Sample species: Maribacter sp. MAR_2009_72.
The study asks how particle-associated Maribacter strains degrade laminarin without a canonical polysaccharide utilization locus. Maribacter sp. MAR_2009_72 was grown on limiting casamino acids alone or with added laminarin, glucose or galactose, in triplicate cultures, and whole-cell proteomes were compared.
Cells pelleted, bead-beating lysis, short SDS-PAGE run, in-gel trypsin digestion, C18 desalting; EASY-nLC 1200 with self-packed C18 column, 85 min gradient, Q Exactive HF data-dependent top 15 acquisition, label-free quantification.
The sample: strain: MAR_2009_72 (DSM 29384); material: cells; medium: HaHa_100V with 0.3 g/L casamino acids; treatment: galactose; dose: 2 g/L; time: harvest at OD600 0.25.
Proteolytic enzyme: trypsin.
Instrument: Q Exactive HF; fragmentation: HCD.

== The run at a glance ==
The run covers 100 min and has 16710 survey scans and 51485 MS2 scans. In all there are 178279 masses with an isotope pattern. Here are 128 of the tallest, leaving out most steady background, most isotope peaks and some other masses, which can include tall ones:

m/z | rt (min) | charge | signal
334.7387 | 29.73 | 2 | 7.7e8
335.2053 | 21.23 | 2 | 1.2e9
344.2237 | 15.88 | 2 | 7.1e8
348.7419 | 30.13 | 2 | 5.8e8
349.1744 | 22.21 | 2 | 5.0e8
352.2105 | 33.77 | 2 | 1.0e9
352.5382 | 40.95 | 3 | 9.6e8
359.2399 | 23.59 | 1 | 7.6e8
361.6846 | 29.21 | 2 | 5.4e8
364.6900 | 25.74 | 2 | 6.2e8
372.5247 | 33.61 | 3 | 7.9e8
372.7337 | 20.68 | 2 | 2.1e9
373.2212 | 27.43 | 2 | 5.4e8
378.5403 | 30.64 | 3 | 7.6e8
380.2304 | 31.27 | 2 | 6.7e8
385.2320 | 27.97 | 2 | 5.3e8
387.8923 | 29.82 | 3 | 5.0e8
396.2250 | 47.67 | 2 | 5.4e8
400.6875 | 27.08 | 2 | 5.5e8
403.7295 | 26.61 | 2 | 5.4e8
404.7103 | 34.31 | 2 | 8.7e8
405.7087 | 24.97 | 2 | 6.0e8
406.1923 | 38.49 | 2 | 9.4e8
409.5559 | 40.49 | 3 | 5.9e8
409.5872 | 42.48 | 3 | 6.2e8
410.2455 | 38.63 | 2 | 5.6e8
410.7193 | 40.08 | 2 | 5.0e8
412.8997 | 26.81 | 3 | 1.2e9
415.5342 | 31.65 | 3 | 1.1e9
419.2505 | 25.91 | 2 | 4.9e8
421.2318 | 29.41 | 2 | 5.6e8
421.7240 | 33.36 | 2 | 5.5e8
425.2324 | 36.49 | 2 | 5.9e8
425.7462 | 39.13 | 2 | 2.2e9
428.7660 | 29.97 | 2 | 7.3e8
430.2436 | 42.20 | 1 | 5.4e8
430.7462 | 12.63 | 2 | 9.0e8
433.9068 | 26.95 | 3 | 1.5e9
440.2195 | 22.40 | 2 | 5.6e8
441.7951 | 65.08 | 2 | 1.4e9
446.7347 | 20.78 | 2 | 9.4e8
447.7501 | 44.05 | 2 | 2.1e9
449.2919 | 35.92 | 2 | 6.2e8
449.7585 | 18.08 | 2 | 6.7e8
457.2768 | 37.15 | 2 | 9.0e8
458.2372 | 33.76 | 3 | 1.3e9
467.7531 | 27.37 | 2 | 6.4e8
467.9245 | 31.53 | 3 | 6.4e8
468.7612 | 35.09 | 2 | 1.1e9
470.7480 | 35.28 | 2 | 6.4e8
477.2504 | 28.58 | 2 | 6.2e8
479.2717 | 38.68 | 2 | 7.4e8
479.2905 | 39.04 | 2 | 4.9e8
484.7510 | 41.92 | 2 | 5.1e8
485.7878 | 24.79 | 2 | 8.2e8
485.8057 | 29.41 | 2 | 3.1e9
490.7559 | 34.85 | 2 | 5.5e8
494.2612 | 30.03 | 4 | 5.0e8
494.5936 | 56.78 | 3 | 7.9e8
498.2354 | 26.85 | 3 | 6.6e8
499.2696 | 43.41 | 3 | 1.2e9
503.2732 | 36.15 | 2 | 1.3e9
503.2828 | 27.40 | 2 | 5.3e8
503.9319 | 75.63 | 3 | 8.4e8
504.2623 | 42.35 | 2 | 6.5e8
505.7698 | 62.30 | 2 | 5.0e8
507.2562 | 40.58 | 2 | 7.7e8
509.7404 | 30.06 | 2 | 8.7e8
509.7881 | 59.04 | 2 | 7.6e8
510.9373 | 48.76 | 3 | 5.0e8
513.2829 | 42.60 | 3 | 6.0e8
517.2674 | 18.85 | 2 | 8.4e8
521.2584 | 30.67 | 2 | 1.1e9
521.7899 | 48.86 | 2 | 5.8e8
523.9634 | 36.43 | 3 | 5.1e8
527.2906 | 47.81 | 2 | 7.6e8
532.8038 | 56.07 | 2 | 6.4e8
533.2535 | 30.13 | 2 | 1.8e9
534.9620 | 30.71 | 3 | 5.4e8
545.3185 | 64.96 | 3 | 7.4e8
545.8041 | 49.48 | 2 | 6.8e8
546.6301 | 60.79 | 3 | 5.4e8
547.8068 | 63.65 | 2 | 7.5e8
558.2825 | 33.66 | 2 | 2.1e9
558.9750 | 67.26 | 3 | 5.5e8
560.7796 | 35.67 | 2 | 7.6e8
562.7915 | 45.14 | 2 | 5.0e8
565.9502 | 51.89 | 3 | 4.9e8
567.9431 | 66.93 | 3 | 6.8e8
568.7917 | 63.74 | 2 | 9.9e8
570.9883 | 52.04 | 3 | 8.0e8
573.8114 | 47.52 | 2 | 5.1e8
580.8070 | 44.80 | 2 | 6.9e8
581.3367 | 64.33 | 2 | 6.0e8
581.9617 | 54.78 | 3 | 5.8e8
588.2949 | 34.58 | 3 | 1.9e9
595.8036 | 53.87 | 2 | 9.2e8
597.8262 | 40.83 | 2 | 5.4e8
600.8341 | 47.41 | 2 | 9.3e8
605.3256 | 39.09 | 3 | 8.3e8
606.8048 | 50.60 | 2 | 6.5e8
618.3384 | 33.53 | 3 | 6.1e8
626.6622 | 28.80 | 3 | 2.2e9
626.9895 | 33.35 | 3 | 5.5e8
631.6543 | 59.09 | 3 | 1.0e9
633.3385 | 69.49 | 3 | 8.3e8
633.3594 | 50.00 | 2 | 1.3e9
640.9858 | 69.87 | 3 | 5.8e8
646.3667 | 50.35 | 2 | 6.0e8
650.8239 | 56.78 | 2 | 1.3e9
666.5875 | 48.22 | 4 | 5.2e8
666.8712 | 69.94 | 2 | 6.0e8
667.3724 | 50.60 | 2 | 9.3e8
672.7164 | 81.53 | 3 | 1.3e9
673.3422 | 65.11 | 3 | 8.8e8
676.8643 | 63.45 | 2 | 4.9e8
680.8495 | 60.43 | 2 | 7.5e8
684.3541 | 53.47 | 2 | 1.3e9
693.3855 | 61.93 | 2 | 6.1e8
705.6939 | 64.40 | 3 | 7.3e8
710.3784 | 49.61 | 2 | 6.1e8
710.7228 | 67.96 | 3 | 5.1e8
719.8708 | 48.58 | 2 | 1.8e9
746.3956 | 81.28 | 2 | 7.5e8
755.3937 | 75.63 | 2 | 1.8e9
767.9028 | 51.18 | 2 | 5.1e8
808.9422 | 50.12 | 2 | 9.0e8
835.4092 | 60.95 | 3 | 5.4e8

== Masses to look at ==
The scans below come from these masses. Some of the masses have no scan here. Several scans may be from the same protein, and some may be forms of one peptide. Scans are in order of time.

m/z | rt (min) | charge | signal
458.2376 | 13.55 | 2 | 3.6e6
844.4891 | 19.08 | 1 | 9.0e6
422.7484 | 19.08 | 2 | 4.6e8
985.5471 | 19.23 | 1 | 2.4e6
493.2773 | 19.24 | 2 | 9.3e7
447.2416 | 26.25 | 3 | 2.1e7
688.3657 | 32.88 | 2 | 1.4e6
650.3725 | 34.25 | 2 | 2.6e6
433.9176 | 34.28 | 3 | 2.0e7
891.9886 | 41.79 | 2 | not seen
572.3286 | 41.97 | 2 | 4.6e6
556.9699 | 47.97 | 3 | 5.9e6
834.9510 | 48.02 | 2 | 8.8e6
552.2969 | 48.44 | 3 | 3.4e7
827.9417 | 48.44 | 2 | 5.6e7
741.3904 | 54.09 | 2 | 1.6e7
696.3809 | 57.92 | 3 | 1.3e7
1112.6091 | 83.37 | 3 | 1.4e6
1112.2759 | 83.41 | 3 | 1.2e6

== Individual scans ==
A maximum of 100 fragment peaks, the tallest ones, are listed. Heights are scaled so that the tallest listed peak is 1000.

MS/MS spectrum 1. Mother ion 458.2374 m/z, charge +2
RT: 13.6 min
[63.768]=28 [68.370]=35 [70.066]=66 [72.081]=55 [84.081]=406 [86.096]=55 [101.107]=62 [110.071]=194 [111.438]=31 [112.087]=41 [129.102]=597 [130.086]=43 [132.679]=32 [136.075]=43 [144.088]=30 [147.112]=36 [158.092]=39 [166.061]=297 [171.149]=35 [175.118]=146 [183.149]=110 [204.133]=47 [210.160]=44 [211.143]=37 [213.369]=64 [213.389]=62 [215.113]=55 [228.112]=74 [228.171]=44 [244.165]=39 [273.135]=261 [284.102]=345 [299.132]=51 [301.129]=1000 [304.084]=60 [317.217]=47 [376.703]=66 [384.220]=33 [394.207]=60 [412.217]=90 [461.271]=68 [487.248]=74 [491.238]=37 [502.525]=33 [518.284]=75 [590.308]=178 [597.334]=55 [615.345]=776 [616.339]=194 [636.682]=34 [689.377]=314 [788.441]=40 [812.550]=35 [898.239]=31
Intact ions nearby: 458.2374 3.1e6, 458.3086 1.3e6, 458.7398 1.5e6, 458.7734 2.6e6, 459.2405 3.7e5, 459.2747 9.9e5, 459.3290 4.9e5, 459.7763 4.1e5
Proposed peptides:
#1 YHPGGSLGK, 0.99
Protein: Arabinose-5-phosphate isomerase (SAMN05192540_2328, A0A1H4PPC8, Maribacter dokdonensis)
Matched peaks: 147.11 [y1], 204.13 [y2], 317.22 [y3], 461.27 [y5], 518.28 [y6], 615.35 [y7], 376.70 [y8 2+], 301.13 [b2], 129.10 [y1-H2O], 130.09 [y1-NH3], 597.33 [y7-H2O], 273.14 [a2], 299.13 [int PGGS], 412.22 [int PGGSL], 70.07 [Imm-P], 84.08 [Imm-K-NH3], 86.10 [Imm-L/I], 101.11 [Imm-K], 110.07 [Imm-H], 136.08 [Imm-Y]
Probably co-isolated: KVVVMQGR, charge 2, m/z 458.77; its peaks: 175.12 [y1], 228.17 [b2], 491.24 [y4], 590.31 [y5], 689.38 [y6], 788.44 [y7]

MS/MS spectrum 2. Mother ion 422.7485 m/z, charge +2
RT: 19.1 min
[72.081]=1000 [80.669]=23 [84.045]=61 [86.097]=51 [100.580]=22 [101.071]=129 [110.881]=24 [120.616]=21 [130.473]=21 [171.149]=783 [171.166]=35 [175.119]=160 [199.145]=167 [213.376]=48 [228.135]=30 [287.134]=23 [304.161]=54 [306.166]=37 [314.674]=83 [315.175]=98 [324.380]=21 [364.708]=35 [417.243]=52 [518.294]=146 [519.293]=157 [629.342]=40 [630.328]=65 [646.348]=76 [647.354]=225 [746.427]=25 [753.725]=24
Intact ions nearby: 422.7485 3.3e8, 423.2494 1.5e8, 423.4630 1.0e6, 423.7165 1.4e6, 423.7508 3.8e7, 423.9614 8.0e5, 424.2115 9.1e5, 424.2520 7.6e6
Proposed peptides:
#1 VVQTLER, 0.99
Matched peaks: 175.12 [y1], 304.16 [y2], 417.24 [y3], 518.29 [y4], 646.35 [y5], 199.15 [b2], 287.13 [y2-NH3], 314.67 [y5-H2O 2+], 364.71 [y6-NH3 2+], 171.15 [a2], 228.14 [int VQ], 72.08 [Imm-V], 84.05 [Imm-E-H2O], 86.10 [Imm-L/I], 101.07 [Imm-Q]

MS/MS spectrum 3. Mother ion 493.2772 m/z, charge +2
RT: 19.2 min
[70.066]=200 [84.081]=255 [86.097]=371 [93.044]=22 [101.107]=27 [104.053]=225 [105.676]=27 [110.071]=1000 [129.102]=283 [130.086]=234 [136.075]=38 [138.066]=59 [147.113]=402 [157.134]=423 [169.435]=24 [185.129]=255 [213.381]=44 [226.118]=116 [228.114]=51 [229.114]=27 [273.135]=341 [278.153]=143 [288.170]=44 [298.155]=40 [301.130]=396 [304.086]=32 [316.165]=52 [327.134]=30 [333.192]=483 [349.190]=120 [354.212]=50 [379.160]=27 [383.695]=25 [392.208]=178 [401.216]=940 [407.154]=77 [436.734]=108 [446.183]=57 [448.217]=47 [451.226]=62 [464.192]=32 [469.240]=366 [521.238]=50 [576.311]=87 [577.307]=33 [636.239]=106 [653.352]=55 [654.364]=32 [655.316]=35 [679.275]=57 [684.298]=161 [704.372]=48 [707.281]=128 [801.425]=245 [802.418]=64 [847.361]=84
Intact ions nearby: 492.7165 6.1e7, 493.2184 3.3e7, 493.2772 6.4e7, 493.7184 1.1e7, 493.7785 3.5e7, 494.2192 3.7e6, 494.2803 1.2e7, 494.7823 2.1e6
Proposed peptides:
#1 LAPQKDWK, 0.99
Matched peaks: 147.11 [y1], 333.19 [y2], 448.22 [y3], 576.31 [y4], 704.37 [y5], 801.43 [y6], 401.22 [y6 2+], 436.73 [y7 2+], 185.13 [b2], 129.10 [y1-H2O], 130.09 [y1-NH3], 316.17 [y2-NH3], 392.21 [y6-H2O 2+], 157.13 [a2], 226.12 [int PQ], 354.21 [int PQK], 469.24 [int PQKD], 655.32 [int PQKDW], 70.07 [Imm-P], 84.08 [Imm-K-NH3], 86.10 [Imm-L/I], 101.11 [Imm-K]
Probably co-isolated: HYYGDAMK, charge 2, m/z 492.72; its peaks: 278.15 [y2], 301.13 [b2], 349.19 [y3], 464.19 [b3], 521.24 [y5], 636.24 [b5], 684.30 [y6], 707.28 [b6], 847.36 [y7]

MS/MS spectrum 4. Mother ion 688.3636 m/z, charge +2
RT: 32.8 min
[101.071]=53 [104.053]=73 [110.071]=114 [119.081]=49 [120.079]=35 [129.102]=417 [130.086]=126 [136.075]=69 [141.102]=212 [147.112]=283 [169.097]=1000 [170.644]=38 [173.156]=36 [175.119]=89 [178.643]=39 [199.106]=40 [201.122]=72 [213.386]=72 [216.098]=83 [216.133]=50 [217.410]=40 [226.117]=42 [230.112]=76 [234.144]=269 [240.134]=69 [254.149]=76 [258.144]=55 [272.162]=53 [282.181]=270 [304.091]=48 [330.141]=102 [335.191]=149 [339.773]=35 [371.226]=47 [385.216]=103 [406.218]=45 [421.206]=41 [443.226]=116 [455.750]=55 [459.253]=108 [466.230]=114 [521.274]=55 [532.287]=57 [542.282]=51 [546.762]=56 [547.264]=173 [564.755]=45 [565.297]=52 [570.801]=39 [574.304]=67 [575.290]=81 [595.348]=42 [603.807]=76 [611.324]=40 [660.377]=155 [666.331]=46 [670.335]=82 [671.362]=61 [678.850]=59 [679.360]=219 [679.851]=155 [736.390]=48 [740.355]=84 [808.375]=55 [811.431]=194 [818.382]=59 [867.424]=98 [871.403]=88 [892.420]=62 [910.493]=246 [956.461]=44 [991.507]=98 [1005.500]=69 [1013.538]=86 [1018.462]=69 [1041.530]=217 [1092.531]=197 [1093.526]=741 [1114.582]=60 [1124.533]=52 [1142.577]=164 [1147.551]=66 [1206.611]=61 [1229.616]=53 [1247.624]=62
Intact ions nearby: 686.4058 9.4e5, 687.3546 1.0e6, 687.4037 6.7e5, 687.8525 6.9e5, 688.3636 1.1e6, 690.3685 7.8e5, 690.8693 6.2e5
Proposed peptides:
#1 VERPISEVMTSK, 0.99
Matched peaks: 147.11 [y1], 234.14 [y2], 335.19 [y3], 466.23 [y4], 565.30 [y5], 991.51 [y9], 574.30 [y10 2+], 385.22 [b3], 595.35 [b5], 811.43 [b7], 406.22 [b7 2+], 910.49 [b8], 455.75 [b8 2+], 1041.53 [b9], 521.27 [b9 2+], 1142.58 [b10], 1229.62 [b11], 129.10 [y1-H2O], 130.09 [y1-NH3], 216.13 [y2-H2O], 201.12 [a2], 1013.54 [a9], 1114.58 [a10], 679.36 [p-H2O 2+], 679.85 [p-NH3 2+], 104.05 [Imm-M]

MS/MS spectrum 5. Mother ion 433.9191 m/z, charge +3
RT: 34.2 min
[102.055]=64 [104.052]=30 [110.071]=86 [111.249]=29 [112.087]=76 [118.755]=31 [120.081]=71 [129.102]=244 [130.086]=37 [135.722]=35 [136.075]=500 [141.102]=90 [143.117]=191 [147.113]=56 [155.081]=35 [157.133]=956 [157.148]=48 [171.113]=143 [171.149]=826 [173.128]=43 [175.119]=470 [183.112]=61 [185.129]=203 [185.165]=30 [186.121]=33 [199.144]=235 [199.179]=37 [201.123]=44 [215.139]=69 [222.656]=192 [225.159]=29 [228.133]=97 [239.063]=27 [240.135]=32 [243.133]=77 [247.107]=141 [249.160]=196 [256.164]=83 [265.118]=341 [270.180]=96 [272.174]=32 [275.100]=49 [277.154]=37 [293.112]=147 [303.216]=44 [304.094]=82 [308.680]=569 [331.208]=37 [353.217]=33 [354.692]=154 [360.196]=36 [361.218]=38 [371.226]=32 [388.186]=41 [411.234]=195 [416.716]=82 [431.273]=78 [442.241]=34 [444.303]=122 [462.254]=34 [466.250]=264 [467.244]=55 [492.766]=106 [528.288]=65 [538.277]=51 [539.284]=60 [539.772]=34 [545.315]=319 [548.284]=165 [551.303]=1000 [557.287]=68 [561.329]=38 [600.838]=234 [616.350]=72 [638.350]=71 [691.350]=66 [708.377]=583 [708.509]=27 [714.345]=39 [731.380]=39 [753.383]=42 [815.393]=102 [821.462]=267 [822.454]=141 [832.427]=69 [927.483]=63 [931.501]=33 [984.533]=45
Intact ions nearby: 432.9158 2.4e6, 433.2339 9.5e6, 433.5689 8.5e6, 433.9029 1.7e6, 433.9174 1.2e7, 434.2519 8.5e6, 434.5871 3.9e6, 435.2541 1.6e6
Proposed peptides:
#1 VVGIVTDGDIRR, 0.99
Protein: Arabinose-5-phosphate isomerase (SAMN05192540_2328, A0A1H4PPC8, Maribacter dokdonensis)
Matched peaks: 175.12 [y1], 444.30 [y3], 222.66 [y3 2+], 616.35 [y5], 308.68 [y5 2+], 731.38 [y6], 832.43 [y7], 416.72 [y7 2+], 931.50 [y8], 466.25 [y8 2+], 551.30 [y10 2+], 600.84 [y11 2+], 199.14 [b2], 256.16 [b3], 815.39 [y7-NH3], 171.15 [a2], 270.18 [int VGI], 371.23 [int GIVT], 442.24 [int GDIR], 112.09 [Imm-R-NH3]

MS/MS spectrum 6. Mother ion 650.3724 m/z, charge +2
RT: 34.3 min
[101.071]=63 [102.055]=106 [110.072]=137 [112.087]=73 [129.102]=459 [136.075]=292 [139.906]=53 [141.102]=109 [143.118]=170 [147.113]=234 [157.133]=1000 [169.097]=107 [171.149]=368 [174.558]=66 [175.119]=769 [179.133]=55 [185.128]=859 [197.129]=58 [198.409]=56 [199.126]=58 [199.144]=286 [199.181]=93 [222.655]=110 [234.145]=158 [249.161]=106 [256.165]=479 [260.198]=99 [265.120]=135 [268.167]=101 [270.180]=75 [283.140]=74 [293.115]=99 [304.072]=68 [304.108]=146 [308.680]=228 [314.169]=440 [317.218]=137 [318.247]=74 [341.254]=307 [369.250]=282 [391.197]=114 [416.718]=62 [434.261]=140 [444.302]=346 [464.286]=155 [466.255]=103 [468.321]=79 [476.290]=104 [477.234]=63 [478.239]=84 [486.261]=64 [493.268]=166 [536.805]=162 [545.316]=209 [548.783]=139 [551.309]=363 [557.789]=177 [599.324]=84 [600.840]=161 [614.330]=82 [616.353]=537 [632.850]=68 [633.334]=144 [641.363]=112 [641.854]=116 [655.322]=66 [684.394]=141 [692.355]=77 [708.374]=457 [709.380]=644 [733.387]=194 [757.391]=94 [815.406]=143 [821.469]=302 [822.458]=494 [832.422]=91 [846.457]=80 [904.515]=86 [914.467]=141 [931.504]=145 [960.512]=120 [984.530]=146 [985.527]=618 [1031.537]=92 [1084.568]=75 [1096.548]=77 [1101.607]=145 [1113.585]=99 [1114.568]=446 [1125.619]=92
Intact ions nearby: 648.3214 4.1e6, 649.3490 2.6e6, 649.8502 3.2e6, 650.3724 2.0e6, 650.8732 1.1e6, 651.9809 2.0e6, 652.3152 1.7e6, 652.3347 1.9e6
The same neutral mass as scan 5, at another charge and at about the same time. Shared peaks include scan 5's y3, y5, y7, y7 2+, y8, y8 2+, y10 2+ and y11 2+.
Proposed peptides:
#1 VVGIVTDGDIRR, 0.99
Protein: Arabinose-5-phosphate isomerase (SAMN05192540_2328, A0A1H4PPC8, Maribacter dokdonensis)
Matched peaks: 175.12 [y1], 444.30 [y3], 616.35 [y5], 832.42 [y7], 416.72 [y7 2+], 931.50 [y8], 466.26 [y8 2+], 1101.61 [y10], 551.31 [y10 2+], 600.84 [y11 2+], 199.14 [b2], 256.17 [b3], 369.25 [b4], 468.32 [b5], 684.39 [b7], 1125.62 [b11], 599.32 [y5-NH3], 815.41 [y7-NH3], 914.47 [y8-NH3], 1084.57 [y10-NH3], 171.15 [a2], 341.25 [a4], 641.36 [p-H2O 2+], 641.85 [p-NH3 2+], 270.18 [int VGI], 112.09 [Imm-R-NH3]

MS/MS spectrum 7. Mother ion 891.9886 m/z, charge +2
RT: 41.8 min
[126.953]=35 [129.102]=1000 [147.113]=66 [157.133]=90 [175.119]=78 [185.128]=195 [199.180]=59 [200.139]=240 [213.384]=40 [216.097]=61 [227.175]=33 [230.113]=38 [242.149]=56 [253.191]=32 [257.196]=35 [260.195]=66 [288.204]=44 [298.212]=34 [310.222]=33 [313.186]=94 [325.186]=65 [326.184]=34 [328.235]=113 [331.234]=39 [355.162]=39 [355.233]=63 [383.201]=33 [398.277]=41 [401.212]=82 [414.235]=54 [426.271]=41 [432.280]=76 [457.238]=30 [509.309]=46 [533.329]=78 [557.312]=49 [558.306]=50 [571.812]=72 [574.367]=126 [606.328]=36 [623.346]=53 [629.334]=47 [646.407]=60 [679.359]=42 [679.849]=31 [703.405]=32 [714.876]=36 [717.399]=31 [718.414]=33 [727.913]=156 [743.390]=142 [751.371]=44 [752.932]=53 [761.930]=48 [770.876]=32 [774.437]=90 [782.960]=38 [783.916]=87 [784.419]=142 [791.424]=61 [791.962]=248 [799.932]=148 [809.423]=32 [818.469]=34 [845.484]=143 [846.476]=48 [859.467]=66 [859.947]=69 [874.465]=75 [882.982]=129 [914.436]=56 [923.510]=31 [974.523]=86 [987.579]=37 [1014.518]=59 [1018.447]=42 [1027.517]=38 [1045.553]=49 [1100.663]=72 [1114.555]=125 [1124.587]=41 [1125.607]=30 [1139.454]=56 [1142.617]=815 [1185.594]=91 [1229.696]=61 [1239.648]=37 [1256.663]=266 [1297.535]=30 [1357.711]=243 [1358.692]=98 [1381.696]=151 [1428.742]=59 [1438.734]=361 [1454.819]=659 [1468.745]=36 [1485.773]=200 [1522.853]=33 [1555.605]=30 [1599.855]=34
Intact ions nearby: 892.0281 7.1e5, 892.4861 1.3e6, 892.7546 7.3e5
Proposed peptides:
#1 ALIGATNPAEAAEGTIRK, 0.99
Protein: Nucleoside diphosphate kinase (ndk, A0ABU7IWH5, Maribacter cobaltidurans)
Matched peaks: 147.11 [y1], 574.37 [y5], 703.41 [y6], 774.44 [y7], 845.48 [y8], 974.52 [y9], 1045.55 [y10], 1142.62 [y11], 571.81 [y11 2+], 1256.66 [y12], 1357.71 [y13], 679.36 [y13 2+], 1428.74 [y14], 714.88 [y14 2+], 1485.77 [y15], 743.39 [y15 2+], 799.93 [y16 2+], 185.13 [b2], 298.21 [b3], 355.23 [b4], 426.27 [b5], 129.10 [y1-H2O], 1125.61 [y11-NH3], 1239.65 [y12-NH3], 1468.75 [y15-NH3], 791.42 [y16-NH3 2+], 509.31 [b6-H2O], 623.35 [b7-H2O], 157.13 [a2], 398.28 [a5], 882.98 [p-H2O 2+], 230.11 [int GAT], 242.15 [int IGA]
Probably co-isolated: AKKPQELQNVLTTALK, charge 2, m/z 891.53; its peaks: 200.14 [b2], 260.20 [y2], 328.24 [b3], 331.23 [y3], 432.28 [y4], 533.33 [y5], 987.58 [y9], 1100.66 [y10], 1454.82 [y13], 1522.85 [b14]

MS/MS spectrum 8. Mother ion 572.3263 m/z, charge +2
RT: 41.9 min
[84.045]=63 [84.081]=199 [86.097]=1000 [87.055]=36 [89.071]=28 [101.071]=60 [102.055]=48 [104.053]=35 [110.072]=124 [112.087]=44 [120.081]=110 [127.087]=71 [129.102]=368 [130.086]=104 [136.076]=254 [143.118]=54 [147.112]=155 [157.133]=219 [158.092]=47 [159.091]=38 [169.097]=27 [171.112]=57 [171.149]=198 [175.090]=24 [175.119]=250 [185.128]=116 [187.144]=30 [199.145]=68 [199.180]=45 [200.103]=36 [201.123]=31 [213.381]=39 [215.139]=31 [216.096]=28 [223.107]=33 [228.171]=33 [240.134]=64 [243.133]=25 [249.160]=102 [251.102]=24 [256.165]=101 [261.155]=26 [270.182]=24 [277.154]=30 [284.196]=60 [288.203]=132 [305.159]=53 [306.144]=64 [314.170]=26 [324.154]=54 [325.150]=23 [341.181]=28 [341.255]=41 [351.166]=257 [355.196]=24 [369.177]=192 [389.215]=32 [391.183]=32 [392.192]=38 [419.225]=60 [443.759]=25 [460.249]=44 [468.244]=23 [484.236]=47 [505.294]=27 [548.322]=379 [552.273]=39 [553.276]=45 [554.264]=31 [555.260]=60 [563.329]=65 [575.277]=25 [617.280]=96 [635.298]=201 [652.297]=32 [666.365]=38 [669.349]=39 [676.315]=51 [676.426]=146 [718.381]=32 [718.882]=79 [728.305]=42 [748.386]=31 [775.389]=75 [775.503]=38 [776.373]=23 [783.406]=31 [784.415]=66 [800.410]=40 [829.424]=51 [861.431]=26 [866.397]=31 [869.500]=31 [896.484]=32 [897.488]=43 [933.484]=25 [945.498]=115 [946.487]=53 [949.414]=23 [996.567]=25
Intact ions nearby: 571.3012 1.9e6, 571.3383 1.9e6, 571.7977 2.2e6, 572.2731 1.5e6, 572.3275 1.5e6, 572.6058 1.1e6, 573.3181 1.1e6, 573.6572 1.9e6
Relative to scan 6, this peptide measures about 156.09 Da lighter. Recurring here: that scan's b2, b3 and y1. Shifted by that mass: scan 6's y3 to 288.20 (y2 here), y5 to 460.25 (y4 here), y7 to 676.32 (y6 here), y10 to 945.50 (y9 here).
Proposed peptides:
#1 VVGIVTDGDIR, 0.90
Protein: Arabinose-5-phosphate isomerase (SAMN05192540_2328, A0A1H4PPC8, Maribacter dokdonensis)
Matched peaks: 175.12 [y1], 288.20 [y2], 460.25 [y4], 575.28 [y5], 676.32 [y6], 775.39 [y7], 945.50 [y9], 199.15 [b2], 256.17 [b3], 158.09 [y1-NH3], 171.15 [a2], 228.17 [a3], 270.18 [int VGI], 86.10 [Imm-L/I], 112.09 [Imm-R-NH3]

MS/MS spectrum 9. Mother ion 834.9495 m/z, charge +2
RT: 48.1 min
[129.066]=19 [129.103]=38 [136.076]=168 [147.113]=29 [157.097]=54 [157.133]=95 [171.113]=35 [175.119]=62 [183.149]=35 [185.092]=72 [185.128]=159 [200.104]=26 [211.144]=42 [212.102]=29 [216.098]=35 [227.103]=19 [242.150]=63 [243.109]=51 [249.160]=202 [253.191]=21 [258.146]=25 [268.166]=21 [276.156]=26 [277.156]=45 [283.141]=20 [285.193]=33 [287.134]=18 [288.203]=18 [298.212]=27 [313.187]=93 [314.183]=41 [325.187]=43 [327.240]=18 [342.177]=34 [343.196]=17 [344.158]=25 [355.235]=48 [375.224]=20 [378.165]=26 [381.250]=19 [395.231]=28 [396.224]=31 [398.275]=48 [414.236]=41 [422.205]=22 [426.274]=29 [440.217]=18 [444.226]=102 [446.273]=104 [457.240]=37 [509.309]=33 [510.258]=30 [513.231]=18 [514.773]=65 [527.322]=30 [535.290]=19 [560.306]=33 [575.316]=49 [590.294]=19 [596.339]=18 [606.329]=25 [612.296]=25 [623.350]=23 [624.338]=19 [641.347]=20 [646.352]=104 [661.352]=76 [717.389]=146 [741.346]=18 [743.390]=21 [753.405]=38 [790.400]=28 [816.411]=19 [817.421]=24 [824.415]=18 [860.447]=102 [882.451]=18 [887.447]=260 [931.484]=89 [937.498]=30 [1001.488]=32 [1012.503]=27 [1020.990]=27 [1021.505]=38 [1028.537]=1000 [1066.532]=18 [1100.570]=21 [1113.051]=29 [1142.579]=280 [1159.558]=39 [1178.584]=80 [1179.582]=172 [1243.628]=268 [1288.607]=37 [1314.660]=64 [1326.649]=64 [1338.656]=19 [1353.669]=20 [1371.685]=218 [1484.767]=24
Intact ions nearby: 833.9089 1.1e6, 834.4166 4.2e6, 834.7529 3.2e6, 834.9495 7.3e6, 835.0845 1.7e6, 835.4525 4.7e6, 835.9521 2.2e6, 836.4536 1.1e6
Relative to scan 7, this peptide measures about 114.08 Da lighter. Shared peaks include that scan's b2, b3, b4 and b5. Shifted by that mass, divided by the ion's charge: scan 7's y9 to 860.45 (y8 here), y10 to 931.48 (y9 here), y11 to 1028.54 (y10 here), y11 2+ to 514.77 (y10 2+ here), y12 to 1142.58 (y11 here).
Proposed peptides:
#1 ALIGATNPAE[+14.0157]AAEGTIR, 0.90
Protein: Nucleoside diphosphate kinase (ndk, A0ABU7IWH5, Maribacter cobaltidurans)
Matched peaks: 175.12 [y1], 288.20 [y2], 446.27 [y4], 575.32 [y5], 646.35 [y6], 717.39 [y7], 860.45 [y8], 931.48 [y9], 1028.54 [y10], 514.77 [y10 2+], 1142.58 [y11], 1243.63 [y12], 1314.66 [y13], 1371.69 [y14], 1484.77 [y15], 185.13 [b2], 298.21 [b3], 355.24 [b4], 426.27 [b5], 527.32 [b6], 457.24 [y9-H2O 2+], 1353.67 [y14-H2O], 509.31 [b6-H2O], 623.35 [b7-H2O], 624.34 [b7-NH3], 157.13 [a2], 327.24 [a4], 398.28 [a5], 129.07 [int GA], 171.11 [int IG], 212.10 [int NP], 216.10 [int TN], 242.15 [int IGA], 283.14 [int NPA], 287.13 [int ATN], 343.20 [int IGAT], 344.16 [int GATN]

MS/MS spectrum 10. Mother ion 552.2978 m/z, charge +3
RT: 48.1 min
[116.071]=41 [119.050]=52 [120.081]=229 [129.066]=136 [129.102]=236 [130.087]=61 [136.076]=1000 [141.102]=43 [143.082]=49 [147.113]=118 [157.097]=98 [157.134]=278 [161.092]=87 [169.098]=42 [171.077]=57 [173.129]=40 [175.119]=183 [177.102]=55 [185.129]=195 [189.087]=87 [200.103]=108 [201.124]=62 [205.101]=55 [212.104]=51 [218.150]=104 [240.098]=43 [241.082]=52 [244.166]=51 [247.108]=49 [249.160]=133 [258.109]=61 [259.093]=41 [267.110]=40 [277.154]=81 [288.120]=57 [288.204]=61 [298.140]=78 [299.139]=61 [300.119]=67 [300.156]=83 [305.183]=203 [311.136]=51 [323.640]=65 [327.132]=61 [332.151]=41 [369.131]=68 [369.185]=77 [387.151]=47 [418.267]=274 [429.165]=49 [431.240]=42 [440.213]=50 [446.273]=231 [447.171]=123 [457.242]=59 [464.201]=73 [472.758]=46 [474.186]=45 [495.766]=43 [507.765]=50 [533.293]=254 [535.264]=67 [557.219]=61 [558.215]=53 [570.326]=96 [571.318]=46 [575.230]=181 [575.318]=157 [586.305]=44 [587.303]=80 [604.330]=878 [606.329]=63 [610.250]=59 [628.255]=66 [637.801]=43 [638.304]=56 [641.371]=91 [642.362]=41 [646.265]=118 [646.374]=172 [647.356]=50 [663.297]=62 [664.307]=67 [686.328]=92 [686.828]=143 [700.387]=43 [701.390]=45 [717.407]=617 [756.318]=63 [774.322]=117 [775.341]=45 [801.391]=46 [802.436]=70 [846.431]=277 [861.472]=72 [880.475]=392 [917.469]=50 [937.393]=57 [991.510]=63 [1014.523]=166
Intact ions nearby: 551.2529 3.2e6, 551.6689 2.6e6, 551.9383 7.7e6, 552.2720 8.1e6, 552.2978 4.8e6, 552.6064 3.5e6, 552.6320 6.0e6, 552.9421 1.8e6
Relative to scan 9, the neutral mass is about 14.01 Da lighter. Recurring here: that scan's b2, y1, y2, y4 and y5. Shifted by that mass, divided by the ion's charge: that scan's y8 to 846.43, y9 to 917.47, y10 to 1014.52, y10 2+ to 507.77.
Proposed peptides:
#1 ALIGATNPAEAAEGTIR, 0.99
Protein: Nucleoside diphosphate kinase (ndk, A0ABU7IWH5, Maribacter cobaltidurans)
Matched peaks: 175.12 [y1], 288.20 [y2], 446.27 [y4], 575.32 [y5], 846.43 [y8], 917.47 [y9], 1014.52 [y10], 507.77 [y10 2+], 185.13 [b2], 157.13 [a2]
Probably co-isolated: TSEEQAQYLADLSAK, charge 3, m/z 551.94; its peaks: 147.11 [y1], 189.09 [b2], 218.15 [y2], 305.18 [y3], 418.27 [y4], 447.17 [b4], 533.29 [y5], 575.23 [b5], 604.33 [y6], 646.27 [b6], 774.32 [b7], 880.48 [y8], 937.39 [b8]

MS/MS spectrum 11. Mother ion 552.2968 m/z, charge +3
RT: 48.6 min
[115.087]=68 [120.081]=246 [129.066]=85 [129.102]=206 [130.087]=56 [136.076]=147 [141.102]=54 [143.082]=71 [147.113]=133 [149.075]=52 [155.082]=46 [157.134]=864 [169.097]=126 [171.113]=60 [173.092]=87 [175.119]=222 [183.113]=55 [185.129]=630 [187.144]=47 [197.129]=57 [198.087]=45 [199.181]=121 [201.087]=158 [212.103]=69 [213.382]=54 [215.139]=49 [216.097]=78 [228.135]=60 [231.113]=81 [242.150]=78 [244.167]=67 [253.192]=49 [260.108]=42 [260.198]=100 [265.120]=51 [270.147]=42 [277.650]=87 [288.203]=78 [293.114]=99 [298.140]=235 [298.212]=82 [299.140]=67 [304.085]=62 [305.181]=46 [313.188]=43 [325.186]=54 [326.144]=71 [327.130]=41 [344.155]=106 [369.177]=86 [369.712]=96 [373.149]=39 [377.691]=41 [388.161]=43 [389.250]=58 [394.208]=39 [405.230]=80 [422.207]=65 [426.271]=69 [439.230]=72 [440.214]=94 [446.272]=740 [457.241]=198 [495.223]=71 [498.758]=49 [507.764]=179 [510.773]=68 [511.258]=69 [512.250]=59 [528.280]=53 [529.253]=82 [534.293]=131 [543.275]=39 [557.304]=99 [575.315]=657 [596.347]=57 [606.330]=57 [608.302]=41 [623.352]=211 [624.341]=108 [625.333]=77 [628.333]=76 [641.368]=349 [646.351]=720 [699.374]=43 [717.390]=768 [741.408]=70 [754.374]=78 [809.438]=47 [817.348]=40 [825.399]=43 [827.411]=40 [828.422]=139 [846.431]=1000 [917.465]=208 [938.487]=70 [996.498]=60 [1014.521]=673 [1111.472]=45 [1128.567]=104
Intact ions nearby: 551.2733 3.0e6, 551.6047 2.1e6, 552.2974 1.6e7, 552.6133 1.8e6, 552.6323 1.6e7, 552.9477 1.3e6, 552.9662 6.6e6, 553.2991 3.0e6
Same precursor as scan 10. Shared peaks include that scan's y1, y2, y4, y5, y8, y9, y10 and y10 2+.
Proposed peptides:
#1 ALIGATNPAEAAEGTIR, 0.99
Protein: Nucleoside diphosphate kinase (ndk, A0ABU7IWH5, Maribacter cobaltidurans)
Matched peaks: 175.12 [y1], 288.20 [y2], 389.25 [y3], 446.27 [y4], 575.32 [y5], 646.35 [y6], 717.39 [y7], 846.43 [y8], 917.47 [y9], 1014.52 [y10], 507.76 [y10 2+], 1128.57 [y11], 185.13 [b2], 298.21 [b3], 426.27 [b5], 641.37 [b7], 938.49 [b10], 557.30 [y5-H2O], 699.37 [y7-H2O], 828.42 [y8-H2O], 498.76 [y10-H2O 2+], 623.35 [b7-H2O], 624.34 [b7-NH3], 157.13 [a2], 115.09 [int AA-CO], 129.07 [int GA], 141.10 [int PA-CO], 143.08 [int AA], 155.08 [int AT-H2O], 169.10 [int PA], 171.11 [int IG], 173.09 [int AT], 187.14 [int TI-CO], 197.13 [int TI-H2O], 198.09 [int TN-H2O], 201.09 [int AE], 212.10 [int NP], 215.14 [int TI], 216.10 [int TN], 242.15 [int IGA], 298.14 [int PAE], 344.16 [int GATN], 369.18 [int PAEA], 440.21 [int PAEAA]

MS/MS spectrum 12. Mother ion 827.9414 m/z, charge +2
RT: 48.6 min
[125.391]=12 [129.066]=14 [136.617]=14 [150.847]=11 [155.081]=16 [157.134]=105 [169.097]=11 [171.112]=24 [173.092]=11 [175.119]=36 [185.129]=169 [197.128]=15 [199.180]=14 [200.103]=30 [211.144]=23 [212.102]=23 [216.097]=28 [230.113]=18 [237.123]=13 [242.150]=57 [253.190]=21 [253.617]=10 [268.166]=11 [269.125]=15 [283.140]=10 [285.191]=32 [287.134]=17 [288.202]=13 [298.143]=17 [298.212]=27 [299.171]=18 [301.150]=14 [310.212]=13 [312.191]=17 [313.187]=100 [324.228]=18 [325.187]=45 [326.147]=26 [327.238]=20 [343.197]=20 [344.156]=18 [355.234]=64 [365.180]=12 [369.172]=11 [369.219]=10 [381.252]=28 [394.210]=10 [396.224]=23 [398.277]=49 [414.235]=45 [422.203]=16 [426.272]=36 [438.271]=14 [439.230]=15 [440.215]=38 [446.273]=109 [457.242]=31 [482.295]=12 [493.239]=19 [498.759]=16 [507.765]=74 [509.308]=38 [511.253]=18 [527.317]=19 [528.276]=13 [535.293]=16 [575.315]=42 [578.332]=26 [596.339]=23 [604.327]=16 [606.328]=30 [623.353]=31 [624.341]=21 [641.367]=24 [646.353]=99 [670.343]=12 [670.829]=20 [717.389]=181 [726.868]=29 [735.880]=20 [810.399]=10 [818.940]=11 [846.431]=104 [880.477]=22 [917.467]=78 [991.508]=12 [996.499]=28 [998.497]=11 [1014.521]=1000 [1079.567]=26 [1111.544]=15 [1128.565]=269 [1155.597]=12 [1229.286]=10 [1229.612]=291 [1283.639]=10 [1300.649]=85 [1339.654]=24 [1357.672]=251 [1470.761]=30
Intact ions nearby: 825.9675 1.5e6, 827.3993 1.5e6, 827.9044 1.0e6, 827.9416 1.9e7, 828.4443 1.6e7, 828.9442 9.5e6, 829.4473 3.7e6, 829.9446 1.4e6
Same neutral mass as scan 11, at another charge and at about the same time. Recurring here: scan 11's y5, y6, y7, y8, y9, y10, y10 2+ and y11.
Proposed peptides:
#1 ALIGATNPAEAAEGTIR, 0.99
Protein: Nucleoside diphosphate kinase (ndk, A0ABU7IWH5, Maribacter cobaltidurans)
Matched peaks: 175.12 [y1], 288.20 [y2], 446.27 [y4], 575.32 [y5], 646.35 [y6], 717.39 [y7], 846.43 [y8], 917.47 [y9], 1014.52 [y10], 507.77 [y10 2+], 1128.57 [y11], 1229.61 [y12], 1300.65 [y13], 1357.67 [y14], 1470.76 [y15], 735.88 [y15 2+], 185.13 [b2], 298.21 [b3], 355.23 [b4], 426.27 [b5], 527.32 [b6], 641.37 [b7], 498.76 [y10-H2O 2+], 1111.54 [y11-NH3], 1339.65 [y14-H2O], 670.83 [y14-NH3 2+], 509.31 [b6-H2O], 623.35 [b7-H2O], 624.34 [b7-NH3], 157.13 [a2], 327.24 [a4], 398.28 [a5], 818.94 [p-H2O 2+], 129.07 [int GA], 155.08 [int AT-H2O], 169.10 [int PA], 171.11 [int IG], 173.09 [int AT], 212.10 [int NP], 216.10 [int TN], 230.11 [int GAT], 242.15 [int IGA], 269.13 [int ATN-H2O], 283.14 [int NPA], 287.13 [int ATN], 343.20 [int IGAT], 344.16 [int GATN], 440.22 [int PAEAA]

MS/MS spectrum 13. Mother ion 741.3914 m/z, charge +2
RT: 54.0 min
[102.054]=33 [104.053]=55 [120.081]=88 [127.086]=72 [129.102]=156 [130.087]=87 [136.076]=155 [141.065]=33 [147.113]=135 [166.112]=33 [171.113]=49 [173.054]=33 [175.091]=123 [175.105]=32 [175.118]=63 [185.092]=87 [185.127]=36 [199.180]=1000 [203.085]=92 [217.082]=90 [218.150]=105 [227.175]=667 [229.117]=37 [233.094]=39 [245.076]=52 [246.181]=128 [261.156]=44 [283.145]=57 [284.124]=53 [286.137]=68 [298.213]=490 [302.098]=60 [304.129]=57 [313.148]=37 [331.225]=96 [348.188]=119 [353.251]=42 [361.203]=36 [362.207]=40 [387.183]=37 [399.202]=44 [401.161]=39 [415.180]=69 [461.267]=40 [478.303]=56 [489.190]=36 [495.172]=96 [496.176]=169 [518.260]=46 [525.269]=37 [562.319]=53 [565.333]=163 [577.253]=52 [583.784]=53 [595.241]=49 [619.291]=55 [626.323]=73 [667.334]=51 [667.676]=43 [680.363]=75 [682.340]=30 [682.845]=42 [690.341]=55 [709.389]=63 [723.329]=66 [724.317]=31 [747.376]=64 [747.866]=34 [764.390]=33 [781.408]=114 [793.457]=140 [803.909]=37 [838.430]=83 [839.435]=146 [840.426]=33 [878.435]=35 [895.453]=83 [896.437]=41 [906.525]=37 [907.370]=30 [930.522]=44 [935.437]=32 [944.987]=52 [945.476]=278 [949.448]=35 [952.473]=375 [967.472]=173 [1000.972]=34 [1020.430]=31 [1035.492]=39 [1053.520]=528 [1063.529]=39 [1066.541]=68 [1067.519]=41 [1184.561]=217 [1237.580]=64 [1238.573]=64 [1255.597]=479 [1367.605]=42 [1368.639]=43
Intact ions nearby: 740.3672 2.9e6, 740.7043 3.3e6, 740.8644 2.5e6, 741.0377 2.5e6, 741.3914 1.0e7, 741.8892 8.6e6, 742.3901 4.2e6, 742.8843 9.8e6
Proposed peptides:
#1 LIAMTGNTDSFLAK, 0.90
Protein: Arabinose-5-phosphate isomerase (SAMN05192540_2328, A0A1H4PPC8, Maribacter dokdonensis)
Matched peaks: 147.11 [y1], 218.15 [y2], 478.30 [y4], 565.33 [y5], 680.36 [y6], 781.41 [y7], 895.45 [y8], 952.47 [y9], 1053.52 [y10], 1184.56 [y11], 1255.60 [y12], 227.18 [b2], 298.21 [b3], 129.10 [y1-H2O], 130.09 [y1-NH3], 764.39 [y7-NH3], 518.26 [y10-H2O 2+], 583.78 [y11-H2O 2+], 1237.58 [y12-H2O], 1238.57 [y12-NH3], 619.29 [y12-H2O 2+], 199.18 [a2], 175.09 [int AM-CO], 185.13 [int IA], 203.09 [int AM], 217.08 [int TD], 233.09 [int MT], 104.05 [Imm-M], 120.08 [Imm-F]

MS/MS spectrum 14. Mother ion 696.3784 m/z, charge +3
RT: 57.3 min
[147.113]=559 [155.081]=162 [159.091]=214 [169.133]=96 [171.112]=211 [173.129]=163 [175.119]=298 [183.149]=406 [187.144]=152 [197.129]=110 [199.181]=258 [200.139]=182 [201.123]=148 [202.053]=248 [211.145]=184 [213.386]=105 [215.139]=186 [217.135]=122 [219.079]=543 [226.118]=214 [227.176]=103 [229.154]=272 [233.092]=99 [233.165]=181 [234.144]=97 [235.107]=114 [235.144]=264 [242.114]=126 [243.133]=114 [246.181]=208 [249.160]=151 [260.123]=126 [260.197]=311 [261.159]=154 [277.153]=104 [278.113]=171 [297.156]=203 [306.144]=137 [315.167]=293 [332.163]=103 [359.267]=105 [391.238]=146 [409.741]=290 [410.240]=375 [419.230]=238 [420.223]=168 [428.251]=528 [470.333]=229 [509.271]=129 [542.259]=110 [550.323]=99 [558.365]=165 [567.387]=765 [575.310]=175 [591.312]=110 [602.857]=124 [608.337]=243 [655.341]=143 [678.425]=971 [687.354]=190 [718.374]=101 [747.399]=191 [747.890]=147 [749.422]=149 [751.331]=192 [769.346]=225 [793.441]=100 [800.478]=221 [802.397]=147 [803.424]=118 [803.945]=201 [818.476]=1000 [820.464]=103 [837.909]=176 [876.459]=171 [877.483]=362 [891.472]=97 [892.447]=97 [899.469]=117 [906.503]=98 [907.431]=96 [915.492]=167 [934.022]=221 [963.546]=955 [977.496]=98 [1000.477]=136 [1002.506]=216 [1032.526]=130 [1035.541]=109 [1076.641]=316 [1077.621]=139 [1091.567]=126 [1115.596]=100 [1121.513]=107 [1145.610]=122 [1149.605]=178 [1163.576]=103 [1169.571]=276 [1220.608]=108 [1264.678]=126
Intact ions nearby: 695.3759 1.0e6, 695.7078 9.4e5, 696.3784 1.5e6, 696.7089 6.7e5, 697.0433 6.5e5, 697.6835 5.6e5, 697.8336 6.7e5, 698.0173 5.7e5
Proposed peptides: unidentified

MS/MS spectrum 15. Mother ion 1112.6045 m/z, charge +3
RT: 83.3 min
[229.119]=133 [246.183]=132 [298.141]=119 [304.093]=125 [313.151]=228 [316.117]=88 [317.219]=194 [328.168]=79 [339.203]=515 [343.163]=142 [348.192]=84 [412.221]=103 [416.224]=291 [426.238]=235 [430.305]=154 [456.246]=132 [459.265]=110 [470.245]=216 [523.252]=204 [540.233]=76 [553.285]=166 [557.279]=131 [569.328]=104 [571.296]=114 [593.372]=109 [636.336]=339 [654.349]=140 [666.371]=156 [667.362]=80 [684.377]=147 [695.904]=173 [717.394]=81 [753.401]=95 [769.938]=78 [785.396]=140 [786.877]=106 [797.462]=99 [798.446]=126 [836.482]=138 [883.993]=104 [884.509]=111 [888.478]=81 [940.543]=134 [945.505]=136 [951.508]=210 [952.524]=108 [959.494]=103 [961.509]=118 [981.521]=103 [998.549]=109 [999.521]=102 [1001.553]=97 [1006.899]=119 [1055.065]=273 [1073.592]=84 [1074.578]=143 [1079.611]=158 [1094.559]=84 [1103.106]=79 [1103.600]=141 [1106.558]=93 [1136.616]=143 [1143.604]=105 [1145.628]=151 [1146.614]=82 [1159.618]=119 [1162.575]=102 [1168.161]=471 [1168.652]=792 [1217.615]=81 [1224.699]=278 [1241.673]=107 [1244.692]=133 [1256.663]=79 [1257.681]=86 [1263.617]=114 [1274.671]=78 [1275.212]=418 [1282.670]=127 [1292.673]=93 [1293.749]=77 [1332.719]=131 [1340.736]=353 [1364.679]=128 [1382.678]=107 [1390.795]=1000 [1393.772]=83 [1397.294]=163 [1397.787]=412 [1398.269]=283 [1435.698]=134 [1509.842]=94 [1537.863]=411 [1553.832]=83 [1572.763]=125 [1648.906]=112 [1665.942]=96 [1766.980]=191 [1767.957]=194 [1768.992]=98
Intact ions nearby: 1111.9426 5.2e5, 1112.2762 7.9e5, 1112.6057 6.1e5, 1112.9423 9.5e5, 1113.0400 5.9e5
Proposed peptides:
#1 EVSPQLMTIILNDLTQFPTLKDTAAYLAVK at M+2, 0.99
Matched peaks: 246.18 [y2], 317.22 [y3], 430.31 [y4], 593.37 [y5], 836.48 [y8], 951.51 [y9], 1079.61 [y10], 1293.75 [y12], 1390.80 [y13], 695.90 [y13 2+], 1537.86 [y14], 1665.94 [y15], 1766.98 [y16], 883.99 [y16 2+], 940.54 [y17 2+], 1055.07 [y19 2+], 1168.16 [y21 2+], 1224.70 [y22 2+], 1275.21 [y23 2+], 1340.74 [y24 2+], 1397.29 [y25 2+], 1509.84 [y27 2+], 1006.90 [y27 3+], 229.12 [b2], 654.35 [b6], 785.40 [b7], 999.52 [b9], 1648.91 [y15-NH3], 1103.11 [y20-NH3 2+], 1159.62 [y21-NH3 2+], 298.14 [b3-H2O], 523.25 [b5-H2O], 636.34 [b6-H2O], 981.52 [b9-H2O], 313.15 [int SPQ], 339.20 [int PQL], 343.16 [int LND], 348.19 [int AYL], 412.22 [int VSPQ], 426.24 [int SPQL], 456.25 [int ILND], 459.27 [int LMTI], 470.25 [int PQLM], 571.30 [int PQLMT], 684.38 [int PQLMTI], 1103.60 [y20-NH3 2+ isotope], 1397.79 [y25 2+ isotope]

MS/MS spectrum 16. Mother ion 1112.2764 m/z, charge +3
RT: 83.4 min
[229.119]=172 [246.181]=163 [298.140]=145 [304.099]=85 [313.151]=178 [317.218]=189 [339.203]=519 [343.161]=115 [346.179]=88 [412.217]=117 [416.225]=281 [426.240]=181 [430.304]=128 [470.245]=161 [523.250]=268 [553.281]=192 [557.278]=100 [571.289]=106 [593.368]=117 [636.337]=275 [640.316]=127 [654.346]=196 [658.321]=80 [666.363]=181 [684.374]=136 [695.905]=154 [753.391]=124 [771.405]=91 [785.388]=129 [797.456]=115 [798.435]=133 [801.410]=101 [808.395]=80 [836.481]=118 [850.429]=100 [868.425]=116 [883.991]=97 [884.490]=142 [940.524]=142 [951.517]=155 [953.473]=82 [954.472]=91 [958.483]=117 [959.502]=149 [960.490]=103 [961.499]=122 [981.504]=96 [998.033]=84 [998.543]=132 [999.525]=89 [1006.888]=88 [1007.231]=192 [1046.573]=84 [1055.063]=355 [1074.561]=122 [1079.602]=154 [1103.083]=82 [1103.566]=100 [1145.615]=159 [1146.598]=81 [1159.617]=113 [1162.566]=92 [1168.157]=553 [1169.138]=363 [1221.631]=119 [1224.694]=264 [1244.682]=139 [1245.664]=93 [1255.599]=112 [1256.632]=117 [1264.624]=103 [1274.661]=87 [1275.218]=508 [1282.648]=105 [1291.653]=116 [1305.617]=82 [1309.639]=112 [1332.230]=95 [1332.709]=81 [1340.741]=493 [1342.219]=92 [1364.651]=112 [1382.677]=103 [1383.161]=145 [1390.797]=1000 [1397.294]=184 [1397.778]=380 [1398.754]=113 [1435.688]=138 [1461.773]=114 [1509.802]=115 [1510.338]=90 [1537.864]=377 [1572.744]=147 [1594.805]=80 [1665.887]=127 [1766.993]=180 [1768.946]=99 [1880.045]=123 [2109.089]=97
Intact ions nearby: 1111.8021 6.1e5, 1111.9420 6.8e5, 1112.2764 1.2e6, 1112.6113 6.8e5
Proposed peptides:
#1 EVSPQLMTIILNDLTQFPTLKDTAAYLAVK at M+1, 0.99
Matched peaks: 246.18 [y2], 317.22 [y3], 430.30 [y4], 593.37 [y5], 836.48 [y8], 951.52 [y9], 1079.60 [y10], 1390.80 [y13], 695.91 [y13 2+], 1537.86 [y14], 1766.99 [y16], 883.99 [y16 2+], 1880.05 [y17], 940.52 [y17 2+], 998.03 [y18 2+], 1055.06 [y19 2+], 1168.16 [y21 2+], 1224.69 [y22 2+], 1275.22 [y23 2+], 1340.74 [y24 2+], 1397.29 [y25 2+], 1006.89 [y27 3+], 229.12 [b2], 654.35 [b6], 785.39 [b7], 999.53 [b9], 1103.08 [y20-NH3 2+], 1332.23 [y24-NH3 2+], 298.14 [b3-H2O], 523.25 [b5-H2O], 636.34 [b6-H2O], 868.43 [b8-H2O], 981.50 [b9-H2O], 313.15 [int SPQ], 339.20 [int PQL], 343.16 [int LND], 346.18 [int LMT], 412.22 [int VSPQ], 470.25 [int PQLM], 571.29 [int PQLMT], 684.37 [int PQLMTI], 884.49 [y16 2+ isotope], 998.54 [y18 2+ isotope], 1007.23 [y27 3+ isotope]

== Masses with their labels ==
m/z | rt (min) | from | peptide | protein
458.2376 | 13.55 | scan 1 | YHPGGSLGK | Arabinose-5-phosphate isomerase (A0A1H4PPC8)
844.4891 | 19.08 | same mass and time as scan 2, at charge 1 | VVQTLER | -
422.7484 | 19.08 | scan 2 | VVQTLER | -
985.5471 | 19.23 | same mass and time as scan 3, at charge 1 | LAPQKDWK | -
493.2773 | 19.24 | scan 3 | LAPQKDWK | -
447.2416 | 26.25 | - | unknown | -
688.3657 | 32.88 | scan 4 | VERPISEVMTSK | -
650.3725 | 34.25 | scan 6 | VVGIVTDGDIRR | Arabinose-5-phosphate isomerase (A0A1H4PPC8)
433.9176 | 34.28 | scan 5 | VVGIVTDGDIRR | Arabinose-5-phosphate isomerase (A0A1H4PPC8)
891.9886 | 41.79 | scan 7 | ALIGATNPAEAAEGTIRK | ndk
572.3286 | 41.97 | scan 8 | VVGIVTDGDIR | Arabinose-5-phosphate isomerase (A0A1H4PPC8)
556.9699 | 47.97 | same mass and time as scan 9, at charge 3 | ALIGATNPAE[+14.0157]AAEGTIR | ndk
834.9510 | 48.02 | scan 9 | ALIGATNPAE[+14.0157]AAEGTIR | ndk
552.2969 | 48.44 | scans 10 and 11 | ALIGATNPAEAAEGTIR | ndk
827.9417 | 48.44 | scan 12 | ALIGATNPAEAAEGTIR | ndk
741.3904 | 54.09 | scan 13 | LIAMTGNTDSFLAK | Arabinose-5-phosphate isomerase (A0A1H4PPC8)
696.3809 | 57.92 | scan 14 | unknown | -
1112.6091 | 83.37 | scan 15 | EVSPQLMTIILNDLTQFPTLKDTAAYLAVK at M+2 | -
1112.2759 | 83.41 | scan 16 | EVSPQLMTIILNDLTQFPTLKDTAAYLAVK at M+1 | -

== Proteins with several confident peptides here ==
- Scans 1, 5, 6, 8 and 13: 4 peptides of Arabinose-5-phosphate isomerase (SAMN05192540_2328, A0A1H4PPC8, Maribacter dokdonensis). These scans cover residues 144-157, 210-218 and 265-276 of its 344 residues.
- Scans 7, 9, 10, 11 and 12: 2 peptides of Nucleoside diphosphate kinase (ndk, A0ABU7IWH5, Maribacter cobaltidurans). These scans cover residues 88-105 of its 139 residues.